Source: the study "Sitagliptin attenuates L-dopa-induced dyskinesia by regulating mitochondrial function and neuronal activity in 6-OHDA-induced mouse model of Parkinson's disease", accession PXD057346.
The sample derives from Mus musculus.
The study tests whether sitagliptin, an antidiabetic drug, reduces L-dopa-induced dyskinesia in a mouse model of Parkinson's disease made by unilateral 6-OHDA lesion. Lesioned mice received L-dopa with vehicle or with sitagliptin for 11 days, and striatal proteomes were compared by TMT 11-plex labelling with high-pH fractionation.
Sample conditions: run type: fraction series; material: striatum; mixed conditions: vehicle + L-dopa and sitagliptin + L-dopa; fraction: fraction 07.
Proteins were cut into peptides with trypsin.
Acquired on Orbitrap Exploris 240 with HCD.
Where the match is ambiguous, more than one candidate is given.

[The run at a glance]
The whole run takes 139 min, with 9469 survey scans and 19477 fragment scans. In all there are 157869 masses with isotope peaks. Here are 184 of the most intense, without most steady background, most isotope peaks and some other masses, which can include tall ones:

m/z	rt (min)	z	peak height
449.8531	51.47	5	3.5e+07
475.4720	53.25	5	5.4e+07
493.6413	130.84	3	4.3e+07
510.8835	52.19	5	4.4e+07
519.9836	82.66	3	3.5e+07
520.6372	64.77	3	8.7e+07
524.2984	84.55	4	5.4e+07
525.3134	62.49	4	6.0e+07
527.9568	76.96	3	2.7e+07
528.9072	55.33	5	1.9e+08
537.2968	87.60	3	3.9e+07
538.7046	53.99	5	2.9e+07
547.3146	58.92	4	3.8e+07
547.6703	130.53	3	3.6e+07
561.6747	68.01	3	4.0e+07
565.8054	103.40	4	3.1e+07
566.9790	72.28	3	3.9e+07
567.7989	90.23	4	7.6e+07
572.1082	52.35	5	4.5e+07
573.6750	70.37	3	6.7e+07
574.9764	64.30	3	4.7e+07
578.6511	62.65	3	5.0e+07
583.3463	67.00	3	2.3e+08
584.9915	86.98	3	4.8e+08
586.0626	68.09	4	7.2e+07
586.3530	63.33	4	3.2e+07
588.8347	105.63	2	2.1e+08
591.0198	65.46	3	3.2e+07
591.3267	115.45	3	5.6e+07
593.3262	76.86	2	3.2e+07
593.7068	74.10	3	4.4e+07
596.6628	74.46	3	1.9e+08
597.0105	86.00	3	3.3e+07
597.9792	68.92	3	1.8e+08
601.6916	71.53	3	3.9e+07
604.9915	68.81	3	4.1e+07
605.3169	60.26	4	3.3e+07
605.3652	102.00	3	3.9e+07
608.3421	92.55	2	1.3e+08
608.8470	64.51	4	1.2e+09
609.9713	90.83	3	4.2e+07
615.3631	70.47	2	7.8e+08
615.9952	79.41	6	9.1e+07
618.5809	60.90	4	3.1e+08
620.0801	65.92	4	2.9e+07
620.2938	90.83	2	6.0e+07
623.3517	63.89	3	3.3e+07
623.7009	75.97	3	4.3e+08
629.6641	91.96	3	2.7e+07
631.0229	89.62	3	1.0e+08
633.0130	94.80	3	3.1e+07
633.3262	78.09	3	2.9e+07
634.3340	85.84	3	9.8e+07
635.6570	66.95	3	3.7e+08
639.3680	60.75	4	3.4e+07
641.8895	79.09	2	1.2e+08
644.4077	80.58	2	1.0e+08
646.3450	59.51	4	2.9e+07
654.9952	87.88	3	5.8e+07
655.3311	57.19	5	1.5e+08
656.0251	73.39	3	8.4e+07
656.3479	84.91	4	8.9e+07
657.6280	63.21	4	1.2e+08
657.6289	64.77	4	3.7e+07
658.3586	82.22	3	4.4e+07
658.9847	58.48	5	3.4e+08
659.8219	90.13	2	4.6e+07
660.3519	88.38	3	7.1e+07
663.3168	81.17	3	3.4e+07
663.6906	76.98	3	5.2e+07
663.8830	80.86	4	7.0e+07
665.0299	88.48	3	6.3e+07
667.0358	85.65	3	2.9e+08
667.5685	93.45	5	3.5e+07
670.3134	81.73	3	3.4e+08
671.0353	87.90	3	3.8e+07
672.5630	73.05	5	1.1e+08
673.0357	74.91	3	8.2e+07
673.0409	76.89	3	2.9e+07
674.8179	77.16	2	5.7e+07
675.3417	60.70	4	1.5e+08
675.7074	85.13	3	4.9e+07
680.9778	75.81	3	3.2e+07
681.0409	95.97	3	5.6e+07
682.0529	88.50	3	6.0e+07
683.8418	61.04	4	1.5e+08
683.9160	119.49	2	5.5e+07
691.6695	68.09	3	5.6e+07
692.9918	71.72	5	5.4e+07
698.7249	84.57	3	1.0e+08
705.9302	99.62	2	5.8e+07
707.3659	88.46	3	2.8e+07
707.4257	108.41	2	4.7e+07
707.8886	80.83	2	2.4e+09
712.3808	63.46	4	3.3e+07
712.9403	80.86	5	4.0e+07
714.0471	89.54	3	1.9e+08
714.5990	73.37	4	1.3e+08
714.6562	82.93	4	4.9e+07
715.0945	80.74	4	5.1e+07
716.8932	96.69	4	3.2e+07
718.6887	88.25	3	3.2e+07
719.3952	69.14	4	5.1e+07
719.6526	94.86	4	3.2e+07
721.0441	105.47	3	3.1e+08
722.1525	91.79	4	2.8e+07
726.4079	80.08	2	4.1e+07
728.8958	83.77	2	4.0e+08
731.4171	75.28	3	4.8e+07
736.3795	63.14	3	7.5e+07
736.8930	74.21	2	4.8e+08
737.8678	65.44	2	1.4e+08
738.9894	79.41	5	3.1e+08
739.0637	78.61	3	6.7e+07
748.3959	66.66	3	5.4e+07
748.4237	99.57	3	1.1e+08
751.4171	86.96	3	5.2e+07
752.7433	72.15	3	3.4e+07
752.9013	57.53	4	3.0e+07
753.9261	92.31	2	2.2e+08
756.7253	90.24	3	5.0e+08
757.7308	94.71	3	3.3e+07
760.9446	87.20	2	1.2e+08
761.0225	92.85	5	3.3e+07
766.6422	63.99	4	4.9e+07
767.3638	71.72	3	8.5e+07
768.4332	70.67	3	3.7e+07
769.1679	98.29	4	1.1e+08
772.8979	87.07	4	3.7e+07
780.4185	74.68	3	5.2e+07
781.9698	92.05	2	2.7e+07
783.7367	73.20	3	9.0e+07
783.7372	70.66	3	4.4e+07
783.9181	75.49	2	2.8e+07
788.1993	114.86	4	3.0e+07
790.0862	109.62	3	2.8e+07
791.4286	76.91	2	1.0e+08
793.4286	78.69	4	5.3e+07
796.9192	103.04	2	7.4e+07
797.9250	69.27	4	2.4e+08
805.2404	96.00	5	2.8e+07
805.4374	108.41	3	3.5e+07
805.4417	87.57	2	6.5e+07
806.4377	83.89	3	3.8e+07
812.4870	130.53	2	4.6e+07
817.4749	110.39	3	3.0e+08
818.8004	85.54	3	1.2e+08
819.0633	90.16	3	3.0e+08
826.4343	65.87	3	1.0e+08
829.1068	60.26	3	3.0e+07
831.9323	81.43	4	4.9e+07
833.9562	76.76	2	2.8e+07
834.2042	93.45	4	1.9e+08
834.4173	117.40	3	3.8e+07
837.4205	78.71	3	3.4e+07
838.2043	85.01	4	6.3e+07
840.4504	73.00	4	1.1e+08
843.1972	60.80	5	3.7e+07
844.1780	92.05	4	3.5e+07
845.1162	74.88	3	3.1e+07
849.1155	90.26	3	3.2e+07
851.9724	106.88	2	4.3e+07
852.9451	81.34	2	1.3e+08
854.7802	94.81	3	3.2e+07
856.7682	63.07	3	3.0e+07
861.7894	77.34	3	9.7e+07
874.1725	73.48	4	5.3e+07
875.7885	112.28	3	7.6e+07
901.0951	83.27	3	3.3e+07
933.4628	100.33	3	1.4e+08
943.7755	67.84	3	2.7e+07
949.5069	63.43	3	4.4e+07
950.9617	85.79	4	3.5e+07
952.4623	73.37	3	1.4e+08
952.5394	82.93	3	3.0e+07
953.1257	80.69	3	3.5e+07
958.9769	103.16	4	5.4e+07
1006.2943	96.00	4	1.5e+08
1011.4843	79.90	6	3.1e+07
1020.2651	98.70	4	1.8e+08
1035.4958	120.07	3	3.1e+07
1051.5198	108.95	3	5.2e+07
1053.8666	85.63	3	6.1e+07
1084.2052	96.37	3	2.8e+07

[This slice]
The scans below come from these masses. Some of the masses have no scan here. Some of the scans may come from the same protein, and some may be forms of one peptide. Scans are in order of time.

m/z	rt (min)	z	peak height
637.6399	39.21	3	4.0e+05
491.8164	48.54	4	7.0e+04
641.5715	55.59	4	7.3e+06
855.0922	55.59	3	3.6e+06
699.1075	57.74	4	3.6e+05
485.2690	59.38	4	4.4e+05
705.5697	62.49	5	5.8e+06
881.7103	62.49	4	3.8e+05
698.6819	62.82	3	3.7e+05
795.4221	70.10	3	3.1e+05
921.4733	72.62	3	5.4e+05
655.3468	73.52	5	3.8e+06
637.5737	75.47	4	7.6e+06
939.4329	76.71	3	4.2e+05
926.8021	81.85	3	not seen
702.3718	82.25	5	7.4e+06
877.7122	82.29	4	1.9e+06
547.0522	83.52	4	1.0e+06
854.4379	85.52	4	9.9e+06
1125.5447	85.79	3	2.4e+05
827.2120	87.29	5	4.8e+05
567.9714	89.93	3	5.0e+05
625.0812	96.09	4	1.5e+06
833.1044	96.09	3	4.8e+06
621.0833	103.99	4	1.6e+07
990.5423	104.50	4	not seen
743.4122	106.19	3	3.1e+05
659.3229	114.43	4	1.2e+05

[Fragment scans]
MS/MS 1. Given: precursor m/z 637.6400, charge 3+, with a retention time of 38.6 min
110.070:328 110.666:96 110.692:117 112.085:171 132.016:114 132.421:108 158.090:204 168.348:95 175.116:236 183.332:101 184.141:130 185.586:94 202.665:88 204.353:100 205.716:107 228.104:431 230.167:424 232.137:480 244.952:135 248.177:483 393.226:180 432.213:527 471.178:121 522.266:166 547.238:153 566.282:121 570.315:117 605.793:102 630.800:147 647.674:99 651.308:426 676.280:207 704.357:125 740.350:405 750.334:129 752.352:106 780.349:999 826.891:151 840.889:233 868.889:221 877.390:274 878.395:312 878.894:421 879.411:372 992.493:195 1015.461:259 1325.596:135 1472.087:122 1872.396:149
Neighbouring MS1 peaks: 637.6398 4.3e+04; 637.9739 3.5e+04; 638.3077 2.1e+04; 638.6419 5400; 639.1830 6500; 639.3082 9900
Putative peptide: [TMT6plex]-YEEEVLSREDAEGR, high
Peak identities:
ion	m/z
y1	175.116
y2	232.137
y4	432.213
y5	547.238
y6	676.280
y10(2+)	566.282
y11(2+)	630.800
b1	393.226
b2	522.266
b3	651.308
b4	780.349
b5	879.411
b6	992.493
b10(2+)	740.350
y1-17	158.090
y9-17	1015.461
a4	752.352
Imm-R-17	112.085
cleaved tag	230.167

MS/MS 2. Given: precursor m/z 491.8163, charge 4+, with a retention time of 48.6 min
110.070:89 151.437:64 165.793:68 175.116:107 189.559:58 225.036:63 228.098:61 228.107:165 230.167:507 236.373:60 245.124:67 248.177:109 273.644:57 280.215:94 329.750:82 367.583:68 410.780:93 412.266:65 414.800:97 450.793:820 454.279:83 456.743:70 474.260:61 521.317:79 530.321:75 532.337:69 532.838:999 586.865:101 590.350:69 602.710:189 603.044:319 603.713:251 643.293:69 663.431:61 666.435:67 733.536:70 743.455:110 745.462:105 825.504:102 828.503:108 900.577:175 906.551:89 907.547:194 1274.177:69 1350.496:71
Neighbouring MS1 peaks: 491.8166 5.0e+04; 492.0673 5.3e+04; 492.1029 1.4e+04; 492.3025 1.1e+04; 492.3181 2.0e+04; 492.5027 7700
Putative peptide: [TMT6plex]-K[TMT6plex]VVDPFSK[TMT6plex]K[TMT6plex], high
Peak identities:
ion	m/z
y3(2+)	410.780
y5(2+)	532.838
y6(2+)	590.350
b4	900.577
b4(2+)	450.793
cleaved tag	230.167

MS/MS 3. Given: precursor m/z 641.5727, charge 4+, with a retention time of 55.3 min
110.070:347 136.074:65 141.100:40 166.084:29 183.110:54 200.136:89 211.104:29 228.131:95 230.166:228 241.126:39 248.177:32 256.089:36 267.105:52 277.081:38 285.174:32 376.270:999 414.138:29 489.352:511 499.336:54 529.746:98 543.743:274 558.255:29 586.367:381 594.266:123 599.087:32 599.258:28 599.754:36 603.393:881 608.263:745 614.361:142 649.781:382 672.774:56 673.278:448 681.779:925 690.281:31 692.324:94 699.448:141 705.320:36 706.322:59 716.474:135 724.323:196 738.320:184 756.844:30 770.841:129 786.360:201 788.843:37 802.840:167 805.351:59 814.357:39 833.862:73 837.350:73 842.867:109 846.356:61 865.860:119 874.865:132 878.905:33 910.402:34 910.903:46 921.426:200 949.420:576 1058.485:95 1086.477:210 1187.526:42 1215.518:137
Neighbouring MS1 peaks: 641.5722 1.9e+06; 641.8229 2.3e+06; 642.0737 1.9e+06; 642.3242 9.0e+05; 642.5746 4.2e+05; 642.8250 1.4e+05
Putative peptide: TREGNDLYHEM[Oxidation]IESGVINLK[TMT6plex], high
Peak identities:
ion	m/z
y1	376.270
y2	489.352
y3	603.393
y4	716.474
b5	558.255
b6	673.278
b7	786.360
b8	949.420
b9	1086.477
b9(2+)	543.743
b10	1215.518
b10(2+)	608.263
b11(2+)	681.779
b12(2+)	738.320
b13(2+)	802.840
b14(2+)	846.356
b15(2+)	874.865
y3-17	586.367
y4-17	699.448
b2-17	241.126
b10-18(2+)	599.258
b10-17(2+)	599.754
b11-18(2+)	672.774
b14-18(2+)	837.350
b15-18(2+)	865.860
a8	921.426
a9	1058.485
a10	1187.526
internal IN-28	200.136
internal IN	228.131
internal HE	267.105
internal EM[Oxidation]	277.081
internal HEM[Oxidation]	414.138
Imm-H	110.070
Imm-Y	136.074
cleaved tag	230.166

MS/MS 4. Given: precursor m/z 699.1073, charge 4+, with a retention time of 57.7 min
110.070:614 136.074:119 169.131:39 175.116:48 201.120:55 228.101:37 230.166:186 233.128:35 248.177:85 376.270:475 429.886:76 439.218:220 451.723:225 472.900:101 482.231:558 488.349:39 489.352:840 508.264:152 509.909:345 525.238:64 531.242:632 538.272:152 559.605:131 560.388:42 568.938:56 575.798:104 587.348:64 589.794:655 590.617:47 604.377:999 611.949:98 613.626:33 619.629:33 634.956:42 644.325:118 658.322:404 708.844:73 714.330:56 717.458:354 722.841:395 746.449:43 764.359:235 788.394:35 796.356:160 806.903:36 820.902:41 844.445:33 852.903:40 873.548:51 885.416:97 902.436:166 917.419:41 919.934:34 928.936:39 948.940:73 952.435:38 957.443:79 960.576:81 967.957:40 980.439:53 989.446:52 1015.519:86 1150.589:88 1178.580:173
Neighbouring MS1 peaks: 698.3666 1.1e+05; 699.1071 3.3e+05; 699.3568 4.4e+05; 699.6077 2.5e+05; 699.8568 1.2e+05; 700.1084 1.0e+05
Putative peptide: [TMT6plex]-TREGNDLYHEM[Oxidation]IESGVIN[Deamidated]LK[TMT6plex], high
Peak identities:
ion	m/z
y1	376.270
y2	489.352
y3	604.377
y4	717.458
y6	873.548
y7	960.576
b6	902.436
b6(2+)	451.723
b7	1015.519
b7(2+)	508.264
b8	1178.580
b8(2+)	589.794
b9(2+)	658.322
b9(3+)	439.218
b10(2+)	722.841
b10(3+)	482.231
b11(2+)	796.356
b11(3+)	531.242
b12(2+)	852.903
b12(3+)	568.938
b13(2+)	917.419
b13(3+)	611.949
b15(2+)	989.446
y3-17	587.348
b6-17	885.416
b10-17(2+)	714.330
b15-18(2+)	980.439
a8	1150.589
Imm-H	110.070
Imm-Y	136.074
cleaved tag	230.166

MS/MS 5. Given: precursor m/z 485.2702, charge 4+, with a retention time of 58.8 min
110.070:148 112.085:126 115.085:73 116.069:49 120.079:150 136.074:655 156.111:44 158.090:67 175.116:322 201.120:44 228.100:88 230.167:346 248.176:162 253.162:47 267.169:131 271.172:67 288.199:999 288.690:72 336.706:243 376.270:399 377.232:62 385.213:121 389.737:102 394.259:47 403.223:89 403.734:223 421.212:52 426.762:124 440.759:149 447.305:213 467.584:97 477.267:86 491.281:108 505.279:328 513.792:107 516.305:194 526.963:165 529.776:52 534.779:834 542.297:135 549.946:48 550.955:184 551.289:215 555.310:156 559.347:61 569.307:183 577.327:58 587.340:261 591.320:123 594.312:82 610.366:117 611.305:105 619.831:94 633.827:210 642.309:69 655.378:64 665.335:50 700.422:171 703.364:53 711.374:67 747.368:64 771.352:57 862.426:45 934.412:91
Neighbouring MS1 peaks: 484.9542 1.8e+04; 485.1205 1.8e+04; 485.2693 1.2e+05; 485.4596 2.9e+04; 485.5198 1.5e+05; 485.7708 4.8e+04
Putative peptide: [TMT6plex]-FRALYEQEIRDLR, high
Peak identities:
ion	m/z
y1	175.116
y2	288.199
y3	403.223
y5(2+)	336.706
y8(2+)	529.776
y9(2+)	611.305
y11(2+)	703.364
b1	377.232
b2(2+)	267.169
b5(2+)	440.759
b6(2+)	505.279
b7(2+)	569.307
b8(2+)	633.827
b11(3+)	550.955
y1-17	158.090
y2-17	271.172
y3-18	385.213
y4-17	542.297
y5-17	655.378
b2-17	516.305
b3-17	587.340
b4-17	700.422
Imm-R-17	112.085
Imm-F	120.079
Imm-Y	136.074
cleaved tag	230.167
b11(3+)+i	551.289

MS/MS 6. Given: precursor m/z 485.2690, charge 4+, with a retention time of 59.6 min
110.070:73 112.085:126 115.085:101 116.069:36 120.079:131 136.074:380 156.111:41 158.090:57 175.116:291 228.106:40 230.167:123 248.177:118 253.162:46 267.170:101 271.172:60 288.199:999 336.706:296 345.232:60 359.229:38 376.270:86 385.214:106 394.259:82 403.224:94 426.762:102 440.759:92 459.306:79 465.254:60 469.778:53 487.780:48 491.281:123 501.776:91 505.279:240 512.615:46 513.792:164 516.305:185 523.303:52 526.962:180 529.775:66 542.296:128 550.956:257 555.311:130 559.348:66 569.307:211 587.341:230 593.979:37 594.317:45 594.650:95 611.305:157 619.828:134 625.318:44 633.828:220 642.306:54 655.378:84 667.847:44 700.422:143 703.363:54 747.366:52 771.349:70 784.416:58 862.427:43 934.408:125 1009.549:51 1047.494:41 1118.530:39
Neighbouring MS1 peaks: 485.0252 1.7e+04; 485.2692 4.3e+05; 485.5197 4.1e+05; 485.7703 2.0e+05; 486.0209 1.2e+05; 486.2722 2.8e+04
Same precursor as scan 5. Recurring here: that scan's b11(3+), y1, y2, y3, y5(2+), y8(2+), y9(2+) and y11(2+).
Putative peptide: [TMT6plex]-FRALYEQEIRDLR, high
Peak identities:
ion	m/z
y1	175.116
y2	288.199
y3	403.224
y5(2+)	336.706
y7(2+)	465.254
y8(2+)	529.775
y9(2+)	611.305
y10(2+)	667.847
y11(2+)	703.363
b2(2+)	267.170
b4(2+)	359.229
b5(2+)	440.759
b6	1009.549
b6(2+)	505.279
b7(2+)	569.307
b8(2+)	633.828
b10(3+)	512.615
b11(3+)	550.956
y1-17	158.090
y2-17	271.172
y3-18	385.214
y4-17	542.296
y5-17	655.378
y6-17	784.416
b2-17	516.305
b3-17	587.341
b4-17	700.422
b8-17(2+)	625.318
Imm-R-17	112.085
Imm-F	120.079
Imm-Y	136.074
cleaved tag	230.167

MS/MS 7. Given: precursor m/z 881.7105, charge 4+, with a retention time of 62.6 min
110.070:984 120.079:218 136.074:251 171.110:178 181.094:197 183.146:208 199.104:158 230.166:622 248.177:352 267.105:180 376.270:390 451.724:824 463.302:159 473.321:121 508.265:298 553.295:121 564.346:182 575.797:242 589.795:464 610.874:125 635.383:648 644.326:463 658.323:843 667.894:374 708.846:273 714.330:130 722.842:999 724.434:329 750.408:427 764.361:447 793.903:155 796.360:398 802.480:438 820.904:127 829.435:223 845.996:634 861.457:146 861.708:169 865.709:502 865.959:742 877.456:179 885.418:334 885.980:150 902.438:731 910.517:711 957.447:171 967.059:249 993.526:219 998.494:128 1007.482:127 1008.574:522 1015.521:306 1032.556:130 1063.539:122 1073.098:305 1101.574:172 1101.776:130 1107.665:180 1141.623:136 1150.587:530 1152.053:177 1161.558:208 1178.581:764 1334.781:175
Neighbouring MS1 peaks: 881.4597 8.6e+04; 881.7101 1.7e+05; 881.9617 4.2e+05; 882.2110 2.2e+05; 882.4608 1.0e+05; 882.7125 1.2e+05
Against scan 4, this peptide measures about 730.41 Da heavier. Shared peaks include scan 4's b7, b7(2+), b8, b8(2+), b9(2+), b10(2+), b11(2+) and y1. Moved by the same mass: that scan's y3 to 1334.781 (y8 here).
Putative peptide: [TMT6plex]-TREGNDLYHEM[Oxidation]IESGVINLK[TMT6plex]DATSK[TMT6plex], high
Peak identities:
ion	m/z
y1	376.270
y2	463.302
y3	564.346
y4	635.383
y5	750.408
y6	1107.665
y7(2+)	610.874
y8	1334.781
y8(2+)	667.894
y9(2+)	724.434
y11(2+)	802.480
y12(2+)	845.996
y13(2+)	910.517
y14(2+)	967.059
b6	902.438
b6(2+)	451.724
b7	1015.521
b7(2+)	508.265
b8	1178.581
b8(2+)	589.795
b9(2+)	658.323
b10(2+)	722.842
b11(2+)	796.360
b6-17	885.418
b7-17	998.494
b8-17	1161.558
b10-17(2+)	714.330
a8	1150.587
parent-64(4+)	865.709
parent-17(4+)	877.456
internal HE	267.105
Imm-H	110.070
Imm-Y	136.074
cleaved tag	230.166
parent-64(4+)+i	865.959

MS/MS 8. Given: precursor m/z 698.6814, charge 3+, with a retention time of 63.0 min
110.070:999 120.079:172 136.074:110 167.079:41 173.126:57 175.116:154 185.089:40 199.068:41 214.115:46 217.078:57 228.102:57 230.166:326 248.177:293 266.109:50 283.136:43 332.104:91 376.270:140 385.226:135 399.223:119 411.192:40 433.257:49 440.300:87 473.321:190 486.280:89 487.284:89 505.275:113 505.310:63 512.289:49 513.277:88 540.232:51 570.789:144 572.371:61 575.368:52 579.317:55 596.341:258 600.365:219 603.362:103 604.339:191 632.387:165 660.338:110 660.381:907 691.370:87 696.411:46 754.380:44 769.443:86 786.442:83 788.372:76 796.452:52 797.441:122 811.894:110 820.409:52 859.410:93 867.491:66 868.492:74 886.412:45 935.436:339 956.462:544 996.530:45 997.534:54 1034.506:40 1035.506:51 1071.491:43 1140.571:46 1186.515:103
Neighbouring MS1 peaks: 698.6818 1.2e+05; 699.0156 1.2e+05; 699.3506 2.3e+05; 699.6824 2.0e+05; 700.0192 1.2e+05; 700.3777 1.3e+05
Putative peptide: [TMT6plex]-SSTVSEDVEATVPM[Oxidation]LQR, fairly high
Peak identities:
ion	m/z
y1	175.116
y5	660.338
b3	505.275
b4	604.339
b5	691.370
b6	820.409
b7	935.436
b8	1034.506
y5-64	596.341
y7-64	796.452
y8-64	867.491
y9-64	996.530
cleaved tag	230.166
y9-64+i	997.534
b8+i	1035.506

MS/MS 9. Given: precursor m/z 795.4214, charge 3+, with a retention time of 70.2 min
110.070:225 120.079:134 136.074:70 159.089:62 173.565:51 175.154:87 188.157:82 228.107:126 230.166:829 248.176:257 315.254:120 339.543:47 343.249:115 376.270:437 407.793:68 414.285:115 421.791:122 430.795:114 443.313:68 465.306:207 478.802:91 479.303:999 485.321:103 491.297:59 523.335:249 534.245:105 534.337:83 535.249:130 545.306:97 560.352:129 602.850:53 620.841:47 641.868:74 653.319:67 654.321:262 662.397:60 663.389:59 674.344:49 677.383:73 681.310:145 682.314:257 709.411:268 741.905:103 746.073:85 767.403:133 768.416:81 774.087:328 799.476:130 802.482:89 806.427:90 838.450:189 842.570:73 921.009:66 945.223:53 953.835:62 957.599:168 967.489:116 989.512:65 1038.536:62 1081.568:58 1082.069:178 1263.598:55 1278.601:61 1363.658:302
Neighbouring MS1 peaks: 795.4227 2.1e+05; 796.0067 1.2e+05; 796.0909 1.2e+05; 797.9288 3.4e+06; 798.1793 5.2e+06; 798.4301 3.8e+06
Putative peptide: [TMT6plex]-LAAK[TMT6plex]N[Deamidated]M[Oxidation]QNAEEWFK[TMT6plex], fairly high
Peak identities:
ion	m/z
y1	376.270
y2	523.335
y3	709.411
y4	838.450
y5	967.489
y6	1038.536
b1	343.249
b2	414.285
b3	485.321
b4	842.570
b4(2+)	421.791
b5	957.599
b5(2+)	479.303
y8-17	1263.598
y9-64	1363.658
a1	315.254
parent-64(3+)	774.087
Imm-F	120.079
Imm-W	159.089
cleaved tag	230.166

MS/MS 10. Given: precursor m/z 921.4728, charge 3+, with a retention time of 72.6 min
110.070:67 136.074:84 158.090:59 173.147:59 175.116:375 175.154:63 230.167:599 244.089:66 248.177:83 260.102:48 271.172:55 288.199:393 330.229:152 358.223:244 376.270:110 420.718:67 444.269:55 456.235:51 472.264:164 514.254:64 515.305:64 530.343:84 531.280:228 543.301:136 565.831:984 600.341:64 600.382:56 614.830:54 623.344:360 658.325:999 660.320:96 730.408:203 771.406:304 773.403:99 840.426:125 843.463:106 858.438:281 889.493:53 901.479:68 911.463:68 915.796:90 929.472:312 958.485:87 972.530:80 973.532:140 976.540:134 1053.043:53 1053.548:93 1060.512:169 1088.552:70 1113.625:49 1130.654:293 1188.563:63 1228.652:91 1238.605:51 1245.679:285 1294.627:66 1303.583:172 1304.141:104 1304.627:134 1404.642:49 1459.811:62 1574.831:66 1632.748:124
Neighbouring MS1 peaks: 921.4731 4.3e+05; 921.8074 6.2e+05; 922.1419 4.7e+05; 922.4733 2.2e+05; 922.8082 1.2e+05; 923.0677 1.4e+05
Putative peptide: [TMT6plex]-QNADISAMQDTIN[Deamidated]K[TMT6plex]LENELR, high
Peak identities:
ion	m/z
y1	175.116
y2	288.199
y4	531.280
y5	660.320
y6	773.403
y7	1130.654
y7(2+)	565.831
y8	1245.679
y8(2+)	623.344
y10	1459.811
y10(2+)	730.408
y11	1574.831
y16(2+)	1053.043
b1	358.223
b2	472.264
b3	543.301
b4	658.325
b5	771.406
b6	858.438
b7	929.472
b8	1060.512
b9	1188.563
b10	1303.583
b11	1404.642
b13	1632.748
y1-17	158.090
y2-17	271.172
y4-17	514.254
y7-17	1113.625
y8-17	1228.652
y8-17(2+)	614.830
b6-18	840.426
b7-18	911.463
a1	330.229
a2	444.269
a3	515.305
a7	901.479
parent-17(3+)	915.796
internal QD	244.089
internal MQ	260.102
internal K[TMT6plex]LE	600.382
cleaved tag	230.167
y16(2+)+i	1053.548

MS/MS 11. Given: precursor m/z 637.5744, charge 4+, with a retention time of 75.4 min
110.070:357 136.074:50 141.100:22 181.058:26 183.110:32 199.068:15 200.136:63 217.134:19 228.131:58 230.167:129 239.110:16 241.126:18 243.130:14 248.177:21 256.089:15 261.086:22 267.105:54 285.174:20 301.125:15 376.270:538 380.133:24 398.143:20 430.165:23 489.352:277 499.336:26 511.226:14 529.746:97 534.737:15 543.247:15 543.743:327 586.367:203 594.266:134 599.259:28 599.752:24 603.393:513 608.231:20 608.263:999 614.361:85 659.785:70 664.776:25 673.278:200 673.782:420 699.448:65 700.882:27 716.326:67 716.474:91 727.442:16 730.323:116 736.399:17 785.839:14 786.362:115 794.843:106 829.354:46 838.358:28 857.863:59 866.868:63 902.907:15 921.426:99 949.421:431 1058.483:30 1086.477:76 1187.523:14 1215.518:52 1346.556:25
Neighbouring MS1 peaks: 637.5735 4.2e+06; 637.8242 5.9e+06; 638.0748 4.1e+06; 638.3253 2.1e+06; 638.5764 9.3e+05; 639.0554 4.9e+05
Relative to scan 3, this peptide measures about 15.99 Da lighter. Recurring here: scan 3's b9, b9(2+), b10, b10(2+), y1, y2, y3 and y4. Moved by the same mass, divided by the ion's charge: scan 3's b11(2+) to 673.782, b12(2+) to 730.323, b13(2+) to 794.843, b14(2+) to 838.358, b15(2+) to 866.868.
Putative peptide: TREGNDLYHEMIESGVINLK[TMT6plex], high
Peak identities:
ion	m/z
y1	376.270
y2	489.352
y3	603.393
y4	716.474
b6	673.278
b7	786.362
b8	949.421
b9	1086.477
b9(2+)	543.743
b10	1215.518
b10(2+)	608.263
b11	1346.556
b11(2+)	673.782
b12(2+)	730.323
b13(2+)	794.843
b14(2+)	838.358
b15(2+)	866.868
y3-17	586.367
y4-17	699.448
b2-17	241.126
b9-18(2+)	534.737
b10-18(2+)	599.259
b10-17(2+)	599.752
b11-18(2+)	664.776
b13-18(2+)	785.839
b14-18(2+)	829.354
b15-18(2+)	857.863
a8	921.426
a9	1058.483
a10	1187.523
internal IN-28	200.136
internal IN	228.131
internal HE-28	239.110
internal IE	243.130
internal EM	261.086
internal HE	267.105
internal YH	301.125
internal HEM-18	380.133
internal HEM	398.143
internal YHE	430.165
internal HEMI	511.226
internal LYHE	543.247
Imm-H	110.070
Imm-Y	136.074
cleaved tag	230.167

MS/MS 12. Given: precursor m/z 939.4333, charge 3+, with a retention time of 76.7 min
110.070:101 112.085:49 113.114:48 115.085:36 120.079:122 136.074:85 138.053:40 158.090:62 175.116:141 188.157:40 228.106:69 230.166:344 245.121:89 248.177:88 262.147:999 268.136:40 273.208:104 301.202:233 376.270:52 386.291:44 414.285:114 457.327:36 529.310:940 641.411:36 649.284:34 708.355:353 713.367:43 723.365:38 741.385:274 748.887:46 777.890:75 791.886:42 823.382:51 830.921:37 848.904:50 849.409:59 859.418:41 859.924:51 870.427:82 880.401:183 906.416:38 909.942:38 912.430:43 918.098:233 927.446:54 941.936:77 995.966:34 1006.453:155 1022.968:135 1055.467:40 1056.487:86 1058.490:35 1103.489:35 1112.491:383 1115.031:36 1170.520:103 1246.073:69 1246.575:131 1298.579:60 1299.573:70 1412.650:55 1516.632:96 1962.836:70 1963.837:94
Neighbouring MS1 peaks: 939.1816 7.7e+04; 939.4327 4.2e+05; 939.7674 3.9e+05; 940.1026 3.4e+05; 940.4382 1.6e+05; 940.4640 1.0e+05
Putative peptide: [TMT6plex]-AIDPDEGEAGRLEYTM[Oxidation]DALFDSR, high
Peak identities:
ion	m/z
y1	175.116
y2	262.147
y6	708.355
y7	823.382
b1	301.202
b2	414.285
b3	529.310
b5	741.385
b6	870.427
b7	927.446
b8	1056.487
b13(2+)	791.886
y1-17	158.090
y2-17	245.121
y8-64	906.416
y10-64	1170.520
y11-64	1299.573
y12-64	1412.650
a1	273.208
a2	386.291
parent-64(3+)	918.098
Imm-R-17	112.085
Imm-F	120.079
Imm-Y	136.074
cleaved tag	230.166

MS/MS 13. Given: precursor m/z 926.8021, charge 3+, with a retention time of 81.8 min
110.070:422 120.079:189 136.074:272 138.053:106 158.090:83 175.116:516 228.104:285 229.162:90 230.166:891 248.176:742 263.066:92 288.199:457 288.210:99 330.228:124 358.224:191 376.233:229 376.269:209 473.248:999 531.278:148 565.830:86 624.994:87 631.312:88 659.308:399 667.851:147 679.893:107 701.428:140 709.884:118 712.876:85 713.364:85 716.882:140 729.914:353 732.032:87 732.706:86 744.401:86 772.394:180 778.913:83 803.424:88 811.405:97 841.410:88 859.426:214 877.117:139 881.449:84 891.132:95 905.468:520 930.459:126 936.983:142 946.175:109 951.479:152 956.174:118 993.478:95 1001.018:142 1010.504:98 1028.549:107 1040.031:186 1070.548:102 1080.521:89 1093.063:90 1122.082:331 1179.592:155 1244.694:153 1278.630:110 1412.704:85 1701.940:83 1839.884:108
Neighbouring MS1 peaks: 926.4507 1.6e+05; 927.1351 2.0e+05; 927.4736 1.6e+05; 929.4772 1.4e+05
Compared with scan 10, the neutral mass is about 15.99 Da heavier. The peaks in common include that scan's b1, y1, y2, y4 and y7(2+).
Putative peptide: [TMT6plex]-QN[Deamidated]ADISAM[Oxidation]QDTINK[TMT6plex]LENELR, high
Peak identities:
ion	m/z
y1	175.116
y2	288.199
y4	531.278
y7(2+)	565.830
y8	1244.694
y10(2+)	729.914
b1	358.224
b2	473.248
b4	659.308
b5	772.394
b6	859.426
b7	930.459
y1-17	158.090
y11-17(2+)	778.913
y14-18(2+)	951.479
b6-18	841.410
a1	330.228
a4	631.312
a5	744.401
parent-64(3+)	905.468
cleaved tag	230.166

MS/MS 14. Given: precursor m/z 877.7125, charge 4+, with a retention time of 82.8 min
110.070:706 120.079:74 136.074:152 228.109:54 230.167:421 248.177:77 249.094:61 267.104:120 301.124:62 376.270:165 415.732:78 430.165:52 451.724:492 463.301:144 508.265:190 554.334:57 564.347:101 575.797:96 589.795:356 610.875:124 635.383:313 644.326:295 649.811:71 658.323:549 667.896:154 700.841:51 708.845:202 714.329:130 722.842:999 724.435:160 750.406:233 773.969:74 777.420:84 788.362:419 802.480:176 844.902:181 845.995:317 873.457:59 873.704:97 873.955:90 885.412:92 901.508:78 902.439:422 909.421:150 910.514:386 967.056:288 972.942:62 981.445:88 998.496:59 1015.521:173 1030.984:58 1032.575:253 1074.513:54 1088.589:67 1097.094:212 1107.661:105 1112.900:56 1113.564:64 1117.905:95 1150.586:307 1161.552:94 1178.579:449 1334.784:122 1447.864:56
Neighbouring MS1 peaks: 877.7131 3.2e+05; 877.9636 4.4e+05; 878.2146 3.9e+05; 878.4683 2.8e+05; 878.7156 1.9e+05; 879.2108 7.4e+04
Relative to scan 7, the neutral mass is about 15.99 Da lighter. Recurring here: scan 7's y7(2+), y8, y8(2+), y9(2+), y11(2+), y12(2+), y13(2+) and y14(2+). Moved by the same mass, divided by the ion's charge: scan 7's b11(2+) to 788.362.
Putative peptide: [TMT6plex]-TREGNDLYHEMIESGVINLK[TMT6plex]DATSK[TMT6plex], high
Peak identities:
ion	m/z
y1	376.270
y2	463.301
y3	564.347
y4	635.383
y5	750.406
y6	1107.661
y6(2+)	554.334
y7(2+)	610.875
y8	1334.784
y8(2+)	667.896
y9	1447.864
y9(2+)	724.435
y10(2+)	773.969
y11(2+)	802.480
y12(2+)	845.995
y13(2+)	910.514
y14(2+)	967.056
y15(2+)	1032.575
y16(2+)	1097.094
y17(3+)	777.420
b6	902.439
b6(2+)	451.724
b7	1015.521
b7(2+)	508.265
b8	1178.579
b8(2+)	589.795
b9(2+)	658.323
b10(2+)	722.842
b11(2+)	788.362
b12(2+)	844.902
b13(2+)	909.421
b15(2+)	981.445
b16(2+)	1030.984
y13-18(2+)	901.508
y16-17(2+)	1088.589
b6-17	885.412
b7-17	998.496
b8-17	1161.552
b9-17(2+)	649.811
b10-17(2+)	714.329
b15-17(2+)	972.942
a8	1150.586
parent-17(4+)	873.457
internal HE-18	249.094
internal HE	267.104
internal YH	301.124
internal YHE	430.165
Imm-H	110.070
Imm-Y	136.074
cleaved tag	230.167
parent-17(4+)+i	873.704
parent-17(4+)+2i	873.955

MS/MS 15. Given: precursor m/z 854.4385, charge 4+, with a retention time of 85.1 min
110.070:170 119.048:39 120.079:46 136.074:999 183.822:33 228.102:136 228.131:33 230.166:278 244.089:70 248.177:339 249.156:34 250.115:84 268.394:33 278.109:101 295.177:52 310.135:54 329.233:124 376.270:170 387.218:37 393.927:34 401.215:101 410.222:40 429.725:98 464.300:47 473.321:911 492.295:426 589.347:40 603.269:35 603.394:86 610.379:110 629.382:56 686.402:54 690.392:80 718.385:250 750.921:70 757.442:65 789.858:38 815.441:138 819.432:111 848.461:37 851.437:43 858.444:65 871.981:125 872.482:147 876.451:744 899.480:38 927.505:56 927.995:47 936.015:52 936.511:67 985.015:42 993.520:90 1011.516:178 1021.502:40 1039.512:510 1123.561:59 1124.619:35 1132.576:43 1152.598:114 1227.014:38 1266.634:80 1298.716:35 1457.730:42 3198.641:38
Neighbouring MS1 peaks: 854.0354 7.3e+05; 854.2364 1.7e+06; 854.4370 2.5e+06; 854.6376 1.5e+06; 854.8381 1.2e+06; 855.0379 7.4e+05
Putative peptide: not identified

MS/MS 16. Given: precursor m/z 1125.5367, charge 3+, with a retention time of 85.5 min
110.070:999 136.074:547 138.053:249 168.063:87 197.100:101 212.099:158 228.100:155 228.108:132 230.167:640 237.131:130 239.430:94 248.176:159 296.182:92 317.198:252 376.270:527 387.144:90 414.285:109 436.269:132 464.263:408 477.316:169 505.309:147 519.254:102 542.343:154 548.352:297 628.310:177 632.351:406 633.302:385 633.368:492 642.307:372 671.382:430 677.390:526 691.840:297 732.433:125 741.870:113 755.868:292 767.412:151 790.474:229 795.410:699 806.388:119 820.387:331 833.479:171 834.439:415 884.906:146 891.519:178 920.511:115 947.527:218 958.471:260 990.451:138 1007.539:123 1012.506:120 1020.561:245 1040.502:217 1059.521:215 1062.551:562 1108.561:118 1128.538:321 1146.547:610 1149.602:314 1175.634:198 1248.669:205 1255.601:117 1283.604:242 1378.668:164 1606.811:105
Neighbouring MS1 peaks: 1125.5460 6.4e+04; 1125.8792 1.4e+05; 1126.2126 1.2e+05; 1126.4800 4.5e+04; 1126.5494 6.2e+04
Putative peptide: [TMT6plex]-SFPAYYTSHVQEEQTEVEETIEATK[TMT6plex], fairly high
Peak identities:
ion	m/z
y1	376.270
y2	477.316
y3	548.352
y4	677.390
y5	790.474
y6	891.519
y7	1020.561
y8	1149.602
y9	1248.669
y12	1606.811
b1	317.198
b2	464.263
b4	632.351
b5	795.410
b6	958.471
b7	1059.521
b8	1146.547
b9	1283.604
b9(2+)	642.307
b10(2+)	691.840
b11(2+)	755.868
b12(2+)	820.387
b13(2+)	884.906
b8-18	1128.538
b9-18(2+)	633.302
b15-18(2+)	990.451
a2	436.269
a5	767.412
internal HV	237.131
internal QEE	387.144
Imm-H	110.070
Imm-Y	136.074
cleaved tag	230.167

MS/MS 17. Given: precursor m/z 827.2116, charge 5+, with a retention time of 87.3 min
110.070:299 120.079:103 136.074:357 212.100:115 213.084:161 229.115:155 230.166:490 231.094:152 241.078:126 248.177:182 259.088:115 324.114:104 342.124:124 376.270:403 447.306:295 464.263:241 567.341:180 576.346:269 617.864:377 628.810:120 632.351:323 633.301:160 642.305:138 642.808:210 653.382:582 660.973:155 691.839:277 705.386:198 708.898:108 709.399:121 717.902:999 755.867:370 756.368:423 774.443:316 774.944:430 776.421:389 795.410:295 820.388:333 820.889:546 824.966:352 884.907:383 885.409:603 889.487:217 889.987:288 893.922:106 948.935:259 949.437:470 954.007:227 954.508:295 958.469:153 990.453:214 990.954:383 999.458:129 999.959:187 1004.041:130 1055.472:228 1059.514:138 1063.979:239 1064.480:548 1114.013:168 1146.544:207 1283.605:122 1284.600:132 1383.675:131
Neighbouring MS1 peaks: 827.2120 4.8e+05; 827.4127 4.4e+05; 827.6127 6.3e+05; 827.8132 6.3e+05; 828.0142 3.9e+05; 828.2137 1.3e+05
Relative to scan 16, this peptide measures about 757.43 Da heavier. Shared peaks include scan 16's b8, b9, b9(2+), b10(2+), b11(2+), b12(2+), b13(2+) and y1.
Putative peptide: [TMT6plex]-SFPAYYTSHVQEEQTEVEETIEATK[TMT6plex]AEEAK[TMT6plex], high
Peak identities:
ion	m/z
y1	376.270
y2	447.306
y3	576.346
y4	705.386
y5	776.421
y6(2+)	567.341
y7(2+)	617.864
y8(2+)	653.382
y9(2+)	717.902
y10(2+)	774.443
y11(2+)	824.966
y12(2+)	889.487
y13(2+)	954.007
b2	464.263
b4	632.351
b5	795.410
b6	958.469
b7	1059.514
b8	1146.544
b9	1283.605
b9(2+)	642.305
b10(2+)	691.839
b11(2+)	755.867
b12(2+)	820.388
b13(2+)	884.907
b14(2+)	948.935
b15(2+)	999.458
b16(2+)	1063.979
y9-18(2+)	708.898
b9-18(2+)	633.301
b15-18(2+)	990.453
b15-17(2+)	990.954
b16-17(2+)	1055.472
internal TE-18	213.084
internal EV	229.115
internal TE	231.094
internal EE-18	241.078
internal EE	259.088
Imm-H	110.070
Imm-F	120.079
Imm-Y	136.074
cleaved tag	230.166
b9(2+)+i	642.808
y9-18(2+)+i	709.399
b11(2+)+i	756.368
y10(2+)+i	774.944
b12(2+)+i	820.889
b13(2+)+i	885.409
y12(2+)+i	889.987
b14(2+)+i	949.437
y13(2+)+i	954.508
b15(2+)+i	999.959
b16(2+)+i	1064.480
b9+i	1284.600

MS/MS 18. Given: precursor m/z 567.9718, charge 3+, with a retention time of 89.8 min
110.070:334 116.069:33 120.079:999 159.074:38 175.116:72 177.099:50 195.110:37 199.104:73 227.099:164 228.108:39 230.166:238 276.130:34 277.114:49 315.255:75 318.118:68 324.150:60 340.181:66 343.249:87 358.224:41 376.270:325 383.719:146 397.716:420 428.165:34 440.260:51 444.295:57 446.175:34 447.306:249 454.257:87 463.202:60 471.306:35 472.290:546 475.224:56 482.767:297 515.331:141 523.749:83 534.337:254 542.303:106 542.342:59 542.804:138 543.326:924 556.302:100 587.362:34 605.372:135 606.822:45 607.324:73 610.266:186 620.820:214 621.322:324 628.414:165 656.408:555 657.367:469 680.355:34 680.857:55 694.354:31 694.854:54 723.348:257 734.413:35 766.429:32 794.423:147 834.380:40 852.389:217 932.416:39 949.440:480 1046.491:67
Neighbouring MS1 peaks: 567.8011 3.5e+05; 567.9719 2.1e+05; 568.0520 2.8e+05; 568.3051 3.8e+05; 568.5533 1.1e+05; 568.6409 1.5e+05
Putative peptide: [TMT6plex]-IEALPPELFQC[Carbamidomethyl]R, high
Peak identities:
ion	m/z
y1	175.116
y3	463.202
y4	610.266
y5	723.348
y6	852.389
y7	949.440
y7(2+)	475.224
y8	1046.491
y8(2+)	523.749
b1	343.249
b2	472.290
b3	543.326
b4	656.408
y2-17	318.118
y3-17	446.175
y6-18	834.380
y7-17	932.416
a1	315.255
a2	444.295
a3	515.331
a4	628.414
internal PP	195.110
internal PE-28	199.104
internal PE	227.099
internal FQ	276.130
internal PPE	324.150
internal PEL	340.181
Imm-F	120.079
cleaved tag	230.166
Another precursor seems to contribute: [TMT6plex]-QLADHLGFEFFEASAK[TMT6plex], 4+, precursor 567.80. Ions: y1 376.270, y2 447.306, b2 471.306, y3 534.337, b3 542.342, y4 605.372, b4 657.367, y5 734.413, b5 794.423

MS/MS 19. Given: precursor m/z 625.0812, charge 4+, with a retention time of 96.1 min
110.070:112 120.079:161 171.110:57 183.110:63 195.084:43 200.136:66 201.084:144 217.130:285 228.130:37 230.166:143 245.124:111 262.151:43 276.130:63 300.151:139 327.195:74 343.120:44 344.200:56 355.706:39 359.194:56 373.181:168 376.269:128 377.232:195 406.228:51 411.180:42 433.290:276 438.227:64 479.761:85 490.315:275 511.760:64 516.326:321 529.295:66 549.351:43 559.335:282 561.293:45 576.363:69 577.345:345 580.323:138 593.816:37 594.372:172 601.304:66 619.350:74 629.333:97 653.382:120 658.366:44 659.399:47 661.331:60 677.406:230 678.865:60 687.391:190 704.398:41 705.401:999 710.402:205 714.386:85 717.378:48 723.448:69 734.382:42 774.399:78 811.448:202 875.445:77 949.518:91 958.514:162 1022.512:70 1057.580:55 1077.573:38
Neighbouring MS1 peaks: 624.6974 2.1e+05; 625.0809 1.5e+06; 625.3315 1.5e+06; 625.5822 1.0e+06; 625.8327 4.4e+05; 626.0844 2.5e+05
Putative peptide: [TMT6plex]-FLSQPFQVAEVFTGHM[Oxidation]GK[TMT6plex], high
Peak identities:
ion	m/z
y1	376.269
y2	433.290
y3	580.323
y4	717.378
y4(2+)	359.194
y5	774.399
y6	875.445
y6(2+)	438.227
y7	1022.512
y7(2+)	511.760
y8(2+)	561.293
y10(2+)	661.331
b1	377.232
b2	490.315
b3	577.345
b4	705.401
b6	949.518
b7	1077.573
y3-64	516.326
y4-64	653.382
y4-64(2+)	327.195
y5-64	710.402
y6-64	811.448
y6-64(2+)	406.228
y7-64	958.514
y7-64(2+)	479.761
y8-64	1057.580
y8-64(2+)	529.295
y10-64(2+)	629.333
b3-18	559.335
b4-18	687.391
a3	549.351
a4	677.406
internal VA	171.110
internal GH	195.084
internal QV-28	200.136
internal AE	201.084
internal PF-28	217.130
internal QV	228.130
internal PF	245.124
internal FQ	276.130
internal VAE	300.151
internal QPF	373.181
Imm-H	110.070
Imm-F	120.079
cleaved tag	230.166

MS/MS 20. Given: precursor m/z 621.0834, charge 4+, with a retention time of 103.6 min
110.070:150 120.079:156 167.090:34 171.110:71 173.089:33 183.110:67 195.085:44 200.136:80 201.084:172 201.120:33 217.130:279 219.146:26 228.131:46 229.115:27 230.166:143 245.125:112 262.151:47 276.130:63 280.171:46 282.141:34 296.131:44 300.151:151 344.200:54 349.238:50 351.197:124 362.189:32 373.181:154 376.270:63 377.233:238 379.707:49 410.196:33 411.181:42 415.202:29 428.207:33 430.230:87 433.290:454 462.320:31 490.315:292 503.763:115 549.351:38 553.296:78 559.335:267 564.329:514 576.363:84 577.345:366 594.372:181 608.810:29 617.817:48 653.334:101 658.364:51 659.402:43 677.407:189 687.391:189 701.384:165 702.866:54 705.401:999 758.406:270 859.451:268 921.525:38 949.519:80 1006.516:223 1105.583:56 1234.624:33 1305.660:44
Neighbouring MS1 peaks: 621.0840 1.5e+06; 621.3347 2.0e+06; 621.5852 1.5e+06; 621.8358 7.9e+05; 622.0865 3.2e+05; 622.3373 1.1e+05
Compared with scan 19, this peptide measures about 15.99 Da lighter. The peaks in common include that scan's b1, b2, b3, b4, b6, y1 and y2. Moved by the same mass, divided by the ion's charge: scan 19's y3 to 564.329, y4 to 701.384, y4(2+) to 351.197, y5 to 758.406, y6 to 859.451.
Putative peptide: [TMT6plex]-FLSQPFQVAEVFTGHMGK[TMT6plex], high
Peak identities:
ion	m/z
y1	376.270
y2	433.290
y3	564.329
y4	701.384
y4(2+)	351.197
y5	758.406
y5(2+)	379.707
y6	859.451
y6(2+)	430.230
y7	1006.516
y7(2+)	503.763
y8	1105.583
y8(2+)	553.296
y9	1234.624
y9(2+)	617.817
y10	1305.660
y10(2+)	653.334
y11(2+)	702.866
b1	377.233
b2	490.315
b3	577.345
b4	705.401
b6	949.519
y9-18(2+)	608.810
b3-18	559.335
b4-18	687.391
a1	349.238
a2	462.320
a3	549.351
a4	677.407
a6	921.525
internal GH-28	167.090
internal VA	171.110
internal AE-28	173.089
internal LS-18	183.110
internal GH	195.085
internal QV-28	200.136
internal AE	201.084
internal LS	201.120
internal PF-28	217.130
internal QV	228.131
internal EV	229.115
internal PF	245.125
internal FQ	276.130
internal VAE-18	282.141
internal TGH	296.131
internal VAE	300.151
internal QPF	373.181
internal QVAE	428.207
Imm-H	110.070
Imm-F	120.079
cleaved tag	230.166

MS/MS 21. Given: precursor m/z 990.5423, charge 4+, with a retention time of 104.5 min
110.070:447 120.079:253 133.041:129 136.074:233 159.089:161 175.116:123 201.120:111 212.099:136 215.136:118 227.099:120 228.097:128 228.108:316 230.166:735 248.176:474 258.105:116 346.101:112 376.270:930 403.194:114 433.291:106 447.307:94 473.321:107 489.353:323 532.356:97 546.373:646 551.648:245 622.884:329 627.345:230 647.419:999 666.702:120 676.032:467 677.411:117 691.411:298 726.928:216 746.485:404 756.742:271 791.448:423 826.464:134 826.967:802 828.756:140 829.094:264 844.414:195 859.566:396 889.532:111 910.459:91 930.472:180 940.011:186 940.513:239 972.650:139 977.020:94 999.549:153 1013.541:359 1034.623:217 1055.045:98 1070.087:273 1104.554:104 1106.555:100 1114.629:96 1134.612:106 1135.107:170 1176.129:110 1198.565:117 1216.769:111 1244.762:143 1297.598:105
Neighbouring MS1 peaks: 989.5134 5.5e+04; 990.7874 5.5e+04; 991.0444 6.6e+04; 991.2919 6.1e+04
Putative peptide: [TMT6plex]-TK[TMT6plex]QFAPIHAEAPEFIEM[Oxidation]SVEQEILVTGIK[TMT6plex], high
Peak identities:
ion	m/z
y1	376.270
y2	489.353
y3	546.373
y4	647.419
y5	746.485
y6	859.566
y7	972.650
b5	1034.623
b7	1244.762
b7(2+)	622.884
b8(2+)	691.411
b9(2+)	726.928
b10(2+)	791.448
b11(2+)	826.967
b11(3+)	551.648
b13(2+)	940.011
b14(2+)	1013.541
b14(3+)	676.032
b15(2+)	1070.087
b16(2+)	1134.612
b16(3+)	756.742
a7	1216.769
internal VT	201.120
internal PE	227.099
internal EQ	258.105
Imm-H	110.070
Imm-F	120.079
cleaved tag	230.166
b13(2+)+i	940.513
b16(2+)+i	1135.107

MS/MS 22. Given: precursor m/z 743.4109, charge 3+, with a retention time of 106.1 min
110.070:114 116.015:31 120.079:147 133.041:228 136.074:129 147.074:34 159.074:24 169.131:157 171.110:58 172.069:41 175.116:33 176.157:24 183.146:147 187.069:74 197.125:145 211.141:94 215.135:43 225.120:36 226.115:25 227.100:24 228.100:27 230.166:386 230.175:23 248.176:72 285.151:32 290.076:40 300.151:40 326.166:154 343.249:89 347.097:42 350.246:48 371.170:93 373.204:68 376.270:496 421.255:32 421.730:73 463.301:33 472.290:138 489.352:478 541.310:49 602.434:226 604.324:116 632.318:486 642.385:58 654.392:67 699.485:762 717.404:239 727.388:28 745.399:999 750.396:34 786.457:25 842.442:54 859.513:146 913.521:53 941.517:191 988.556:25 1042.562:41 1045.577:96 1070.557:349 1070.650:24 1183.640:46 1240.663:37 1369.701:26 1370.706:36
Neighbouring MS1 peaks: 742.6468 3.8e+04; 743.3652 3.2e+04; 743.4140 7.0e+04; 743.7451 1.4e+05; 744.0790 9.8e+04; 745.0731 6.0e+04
Putative peptide: [TMT6plex]-LEC[Carbamidomethyl]LPVELGEC[Carbamidomethyl]PLLK[TMT6plex], high
Peak identities:
ion	m/z
y1	376.270
y2	489.352
y3	602.434
y4	699.485
y4(2+)	350.246
y5	859.513
y6	988.556
y7	1045.577
b1	343.249
b2	472.290
b3	632.318
b4	745.399
b6	941.517
b7	1070.557
b8	1183.640
b9	1240.663
b10	1369.701
b4-18	727.388
a3	604.324
a4	717.404
a6	913.521
a7	1042.562
internal GE-28	159.074
internal PV-28	169.131
internal LG	171.110
internal LP-28	183.146
internal GE	187.069
internal PV	197.125
internal LP	211.141
internal EC[Carbamidomethyl]	290.076
internal ELG	300.151
internal PVE	326.166
internal GEC[Carbamidomethyl]	347.097
internal C[Carbamidomethyl]LP	371.170
Imm-C(cam)	133.041
cleaved tag	230.166
b10+i	1370.706

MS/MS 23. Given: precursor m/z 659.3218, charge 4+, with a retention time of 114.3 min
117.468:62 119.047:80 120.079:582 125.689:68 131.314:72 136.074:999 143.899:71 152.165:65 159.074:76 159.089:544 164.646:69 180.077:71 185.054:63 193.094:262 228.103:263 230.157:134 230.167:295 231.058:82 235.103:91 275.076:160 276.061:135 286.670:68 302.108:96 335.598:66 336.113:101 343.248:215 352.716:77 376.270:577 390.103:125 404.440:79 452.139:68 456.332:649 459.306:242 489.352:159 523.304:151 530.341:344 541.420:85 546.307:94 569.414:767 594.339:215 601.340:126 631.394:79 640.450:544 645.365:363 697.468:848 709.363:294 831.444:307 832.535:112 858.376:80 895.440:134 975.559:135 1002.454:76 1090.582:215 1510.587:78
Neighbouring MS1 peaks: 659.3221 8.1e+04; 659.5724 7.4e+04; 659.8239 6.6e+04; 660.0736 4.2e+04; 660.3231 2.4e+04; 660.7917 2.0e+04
Putative peptide: no confident match

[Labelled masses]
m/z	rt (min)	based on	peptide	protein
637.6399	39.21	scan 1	[TMT6plex]-YEEEVLSREDAEGR	Nefl
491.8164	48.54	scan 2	[TMT6plex]-K[TMT6plex]VVDPFSK[TMT6plex]K[TMT6plex]	Rps3a
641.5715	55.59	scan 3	TREGNDLYHEM[Oxidation]IESGVINLK[TMT6plex]	Atp5f1b
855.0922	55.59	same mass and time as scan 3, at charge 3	TREGNDLYHEM[Oxidation]IESGVINLK[TMT6plex]	Atp5f1b
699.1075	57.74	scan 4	[TMT6plex]-TREGNDLYHEM[Oxidation]IESGVIN[Deamidated]LK[TMT6plex]	Atp5f1b
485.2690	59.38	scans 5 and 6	[TMT6plex]-FRALYEQEIRDLR	Nefl
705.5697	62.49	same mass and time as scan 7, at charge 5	[TMT6plex]-TREGNDLYHEM[Oxidation]IESGVINLK[TMT6plex]DATSK[TMT6plex]	Atp5f1b
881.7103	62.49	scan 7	[TMT6plex]-TREGNDLYHEM[Oxidation]IESGVINLK[TMT6plex]DATSK[TMT6plex]	Atp5f1b
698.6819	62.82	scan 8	[TMT6plex]-SSTVSEDVEATVPM[Oxidation]LQR	Lrrc8a
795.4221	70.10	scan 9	[TMT6plex]-LAAK[TMT6plex]N[Deamidated]M[Oxidation]QNAEEWFK[TMT6plex]	Nefl
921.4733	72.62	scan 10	[TMT6plex]-QNADISAMQDTIN[Deamidated]K[TMT6plex]LENELR	Nefl
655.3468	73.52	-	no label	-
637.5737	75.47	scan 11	TREGNDLYHEMIESGVINLK[TMT6plex]	Atp5f1b
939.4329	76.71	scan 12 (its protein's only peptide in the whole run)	[TMT6plex]-AIDPDEGEAGRLEYTM[Oxidation]DALFDSR	Celsr2 (rests on one peptide)
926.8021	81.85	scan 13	[TMT6plex]-QN[Deamidated]ADISAM[Oxidation]QDTINK[TMT6plex]LENELR	Nefl
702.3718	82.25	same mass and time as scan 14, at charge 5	[TMT6plex]-TREGNDLYHEMIESGVINLK[TMT6plex]DATSK[TMT6plex]	Atp5f1b
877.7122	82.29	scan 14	[TMT6plex]-TREGNDLYHEMIESGVINLK[TMT6plex]DATSK[TMT6plex]	Atp5f1b
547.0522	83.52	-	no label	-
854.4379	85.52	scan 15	no label	-
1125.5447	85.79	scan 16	[TMT6plex]-SFPAYYTSHVQEEQTEVEETIEATK[TMT6plex]	Nefl
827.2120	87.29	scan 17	[TMT6plex]-SFPAYYTSHVQEEQTEVEETIEATK[TMT6plex]AEEAK[TMT6plex]	Nefl
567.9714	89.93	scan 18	[TMT6plex]-IEALPPELFQC[Carbamidomethyl]R	Lrrc8a
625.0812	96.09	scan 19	[TMT6plex]-FLSQPFQVAEVFTGHM[Oxidation]GK[TMT6plex]	Atp5f1b
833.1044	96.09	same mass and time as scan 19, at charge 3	[TMT6plex]-FLSQPFQVAEVFTGHM[Oxidation]GK[TMT6plex]	Atp5f1b
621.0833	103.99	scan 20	[TMT6plex]-FLSQPFQVAEVFTGHMGK[TMT6plex]	Atp5f1b
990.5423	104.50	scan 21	[TMT6plex]-TK[TMT6plex]QFAPIHAEAPEFIEM[Oxidation]SVEQEILVTGIK[TMT6plex]	Atp5f1b
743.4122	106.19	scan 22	[TMT6plex]-LEC[Carbamidomethyl]LPVELGEC[Carbamidomethyl]PLLK[TMT6plex]	Lrrc8a
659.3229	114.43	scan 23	no label	-

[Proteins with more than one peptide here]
- Scans 1, 5, 6, 9, 10, 13, 16 and 17: 6 peptides of Neurofilament light polypeptide (Nefl, P08551). These scans cover residues 135-147, 178-191, 269-282, 341-360 and 439-468 of its 543 residues.
- Scans 3, 4, 7, 11, 14, 19, 20 and 21: 4 peptides of ATP synthase F(1) complex catalytic subunit beta, mitochondrial (Atp5f1b, P56480). These scans cover residues 160-188, 240-264 and 463-480 of its 529 residues.
- Scans 8, 18 and 22: 3 peptides of Volume-regulated anion channel subunit LRRC8A (Lrrc8a, Q80WG5). These scans cover residues 198-214, 720-731 and 766-780 of its 810 residues.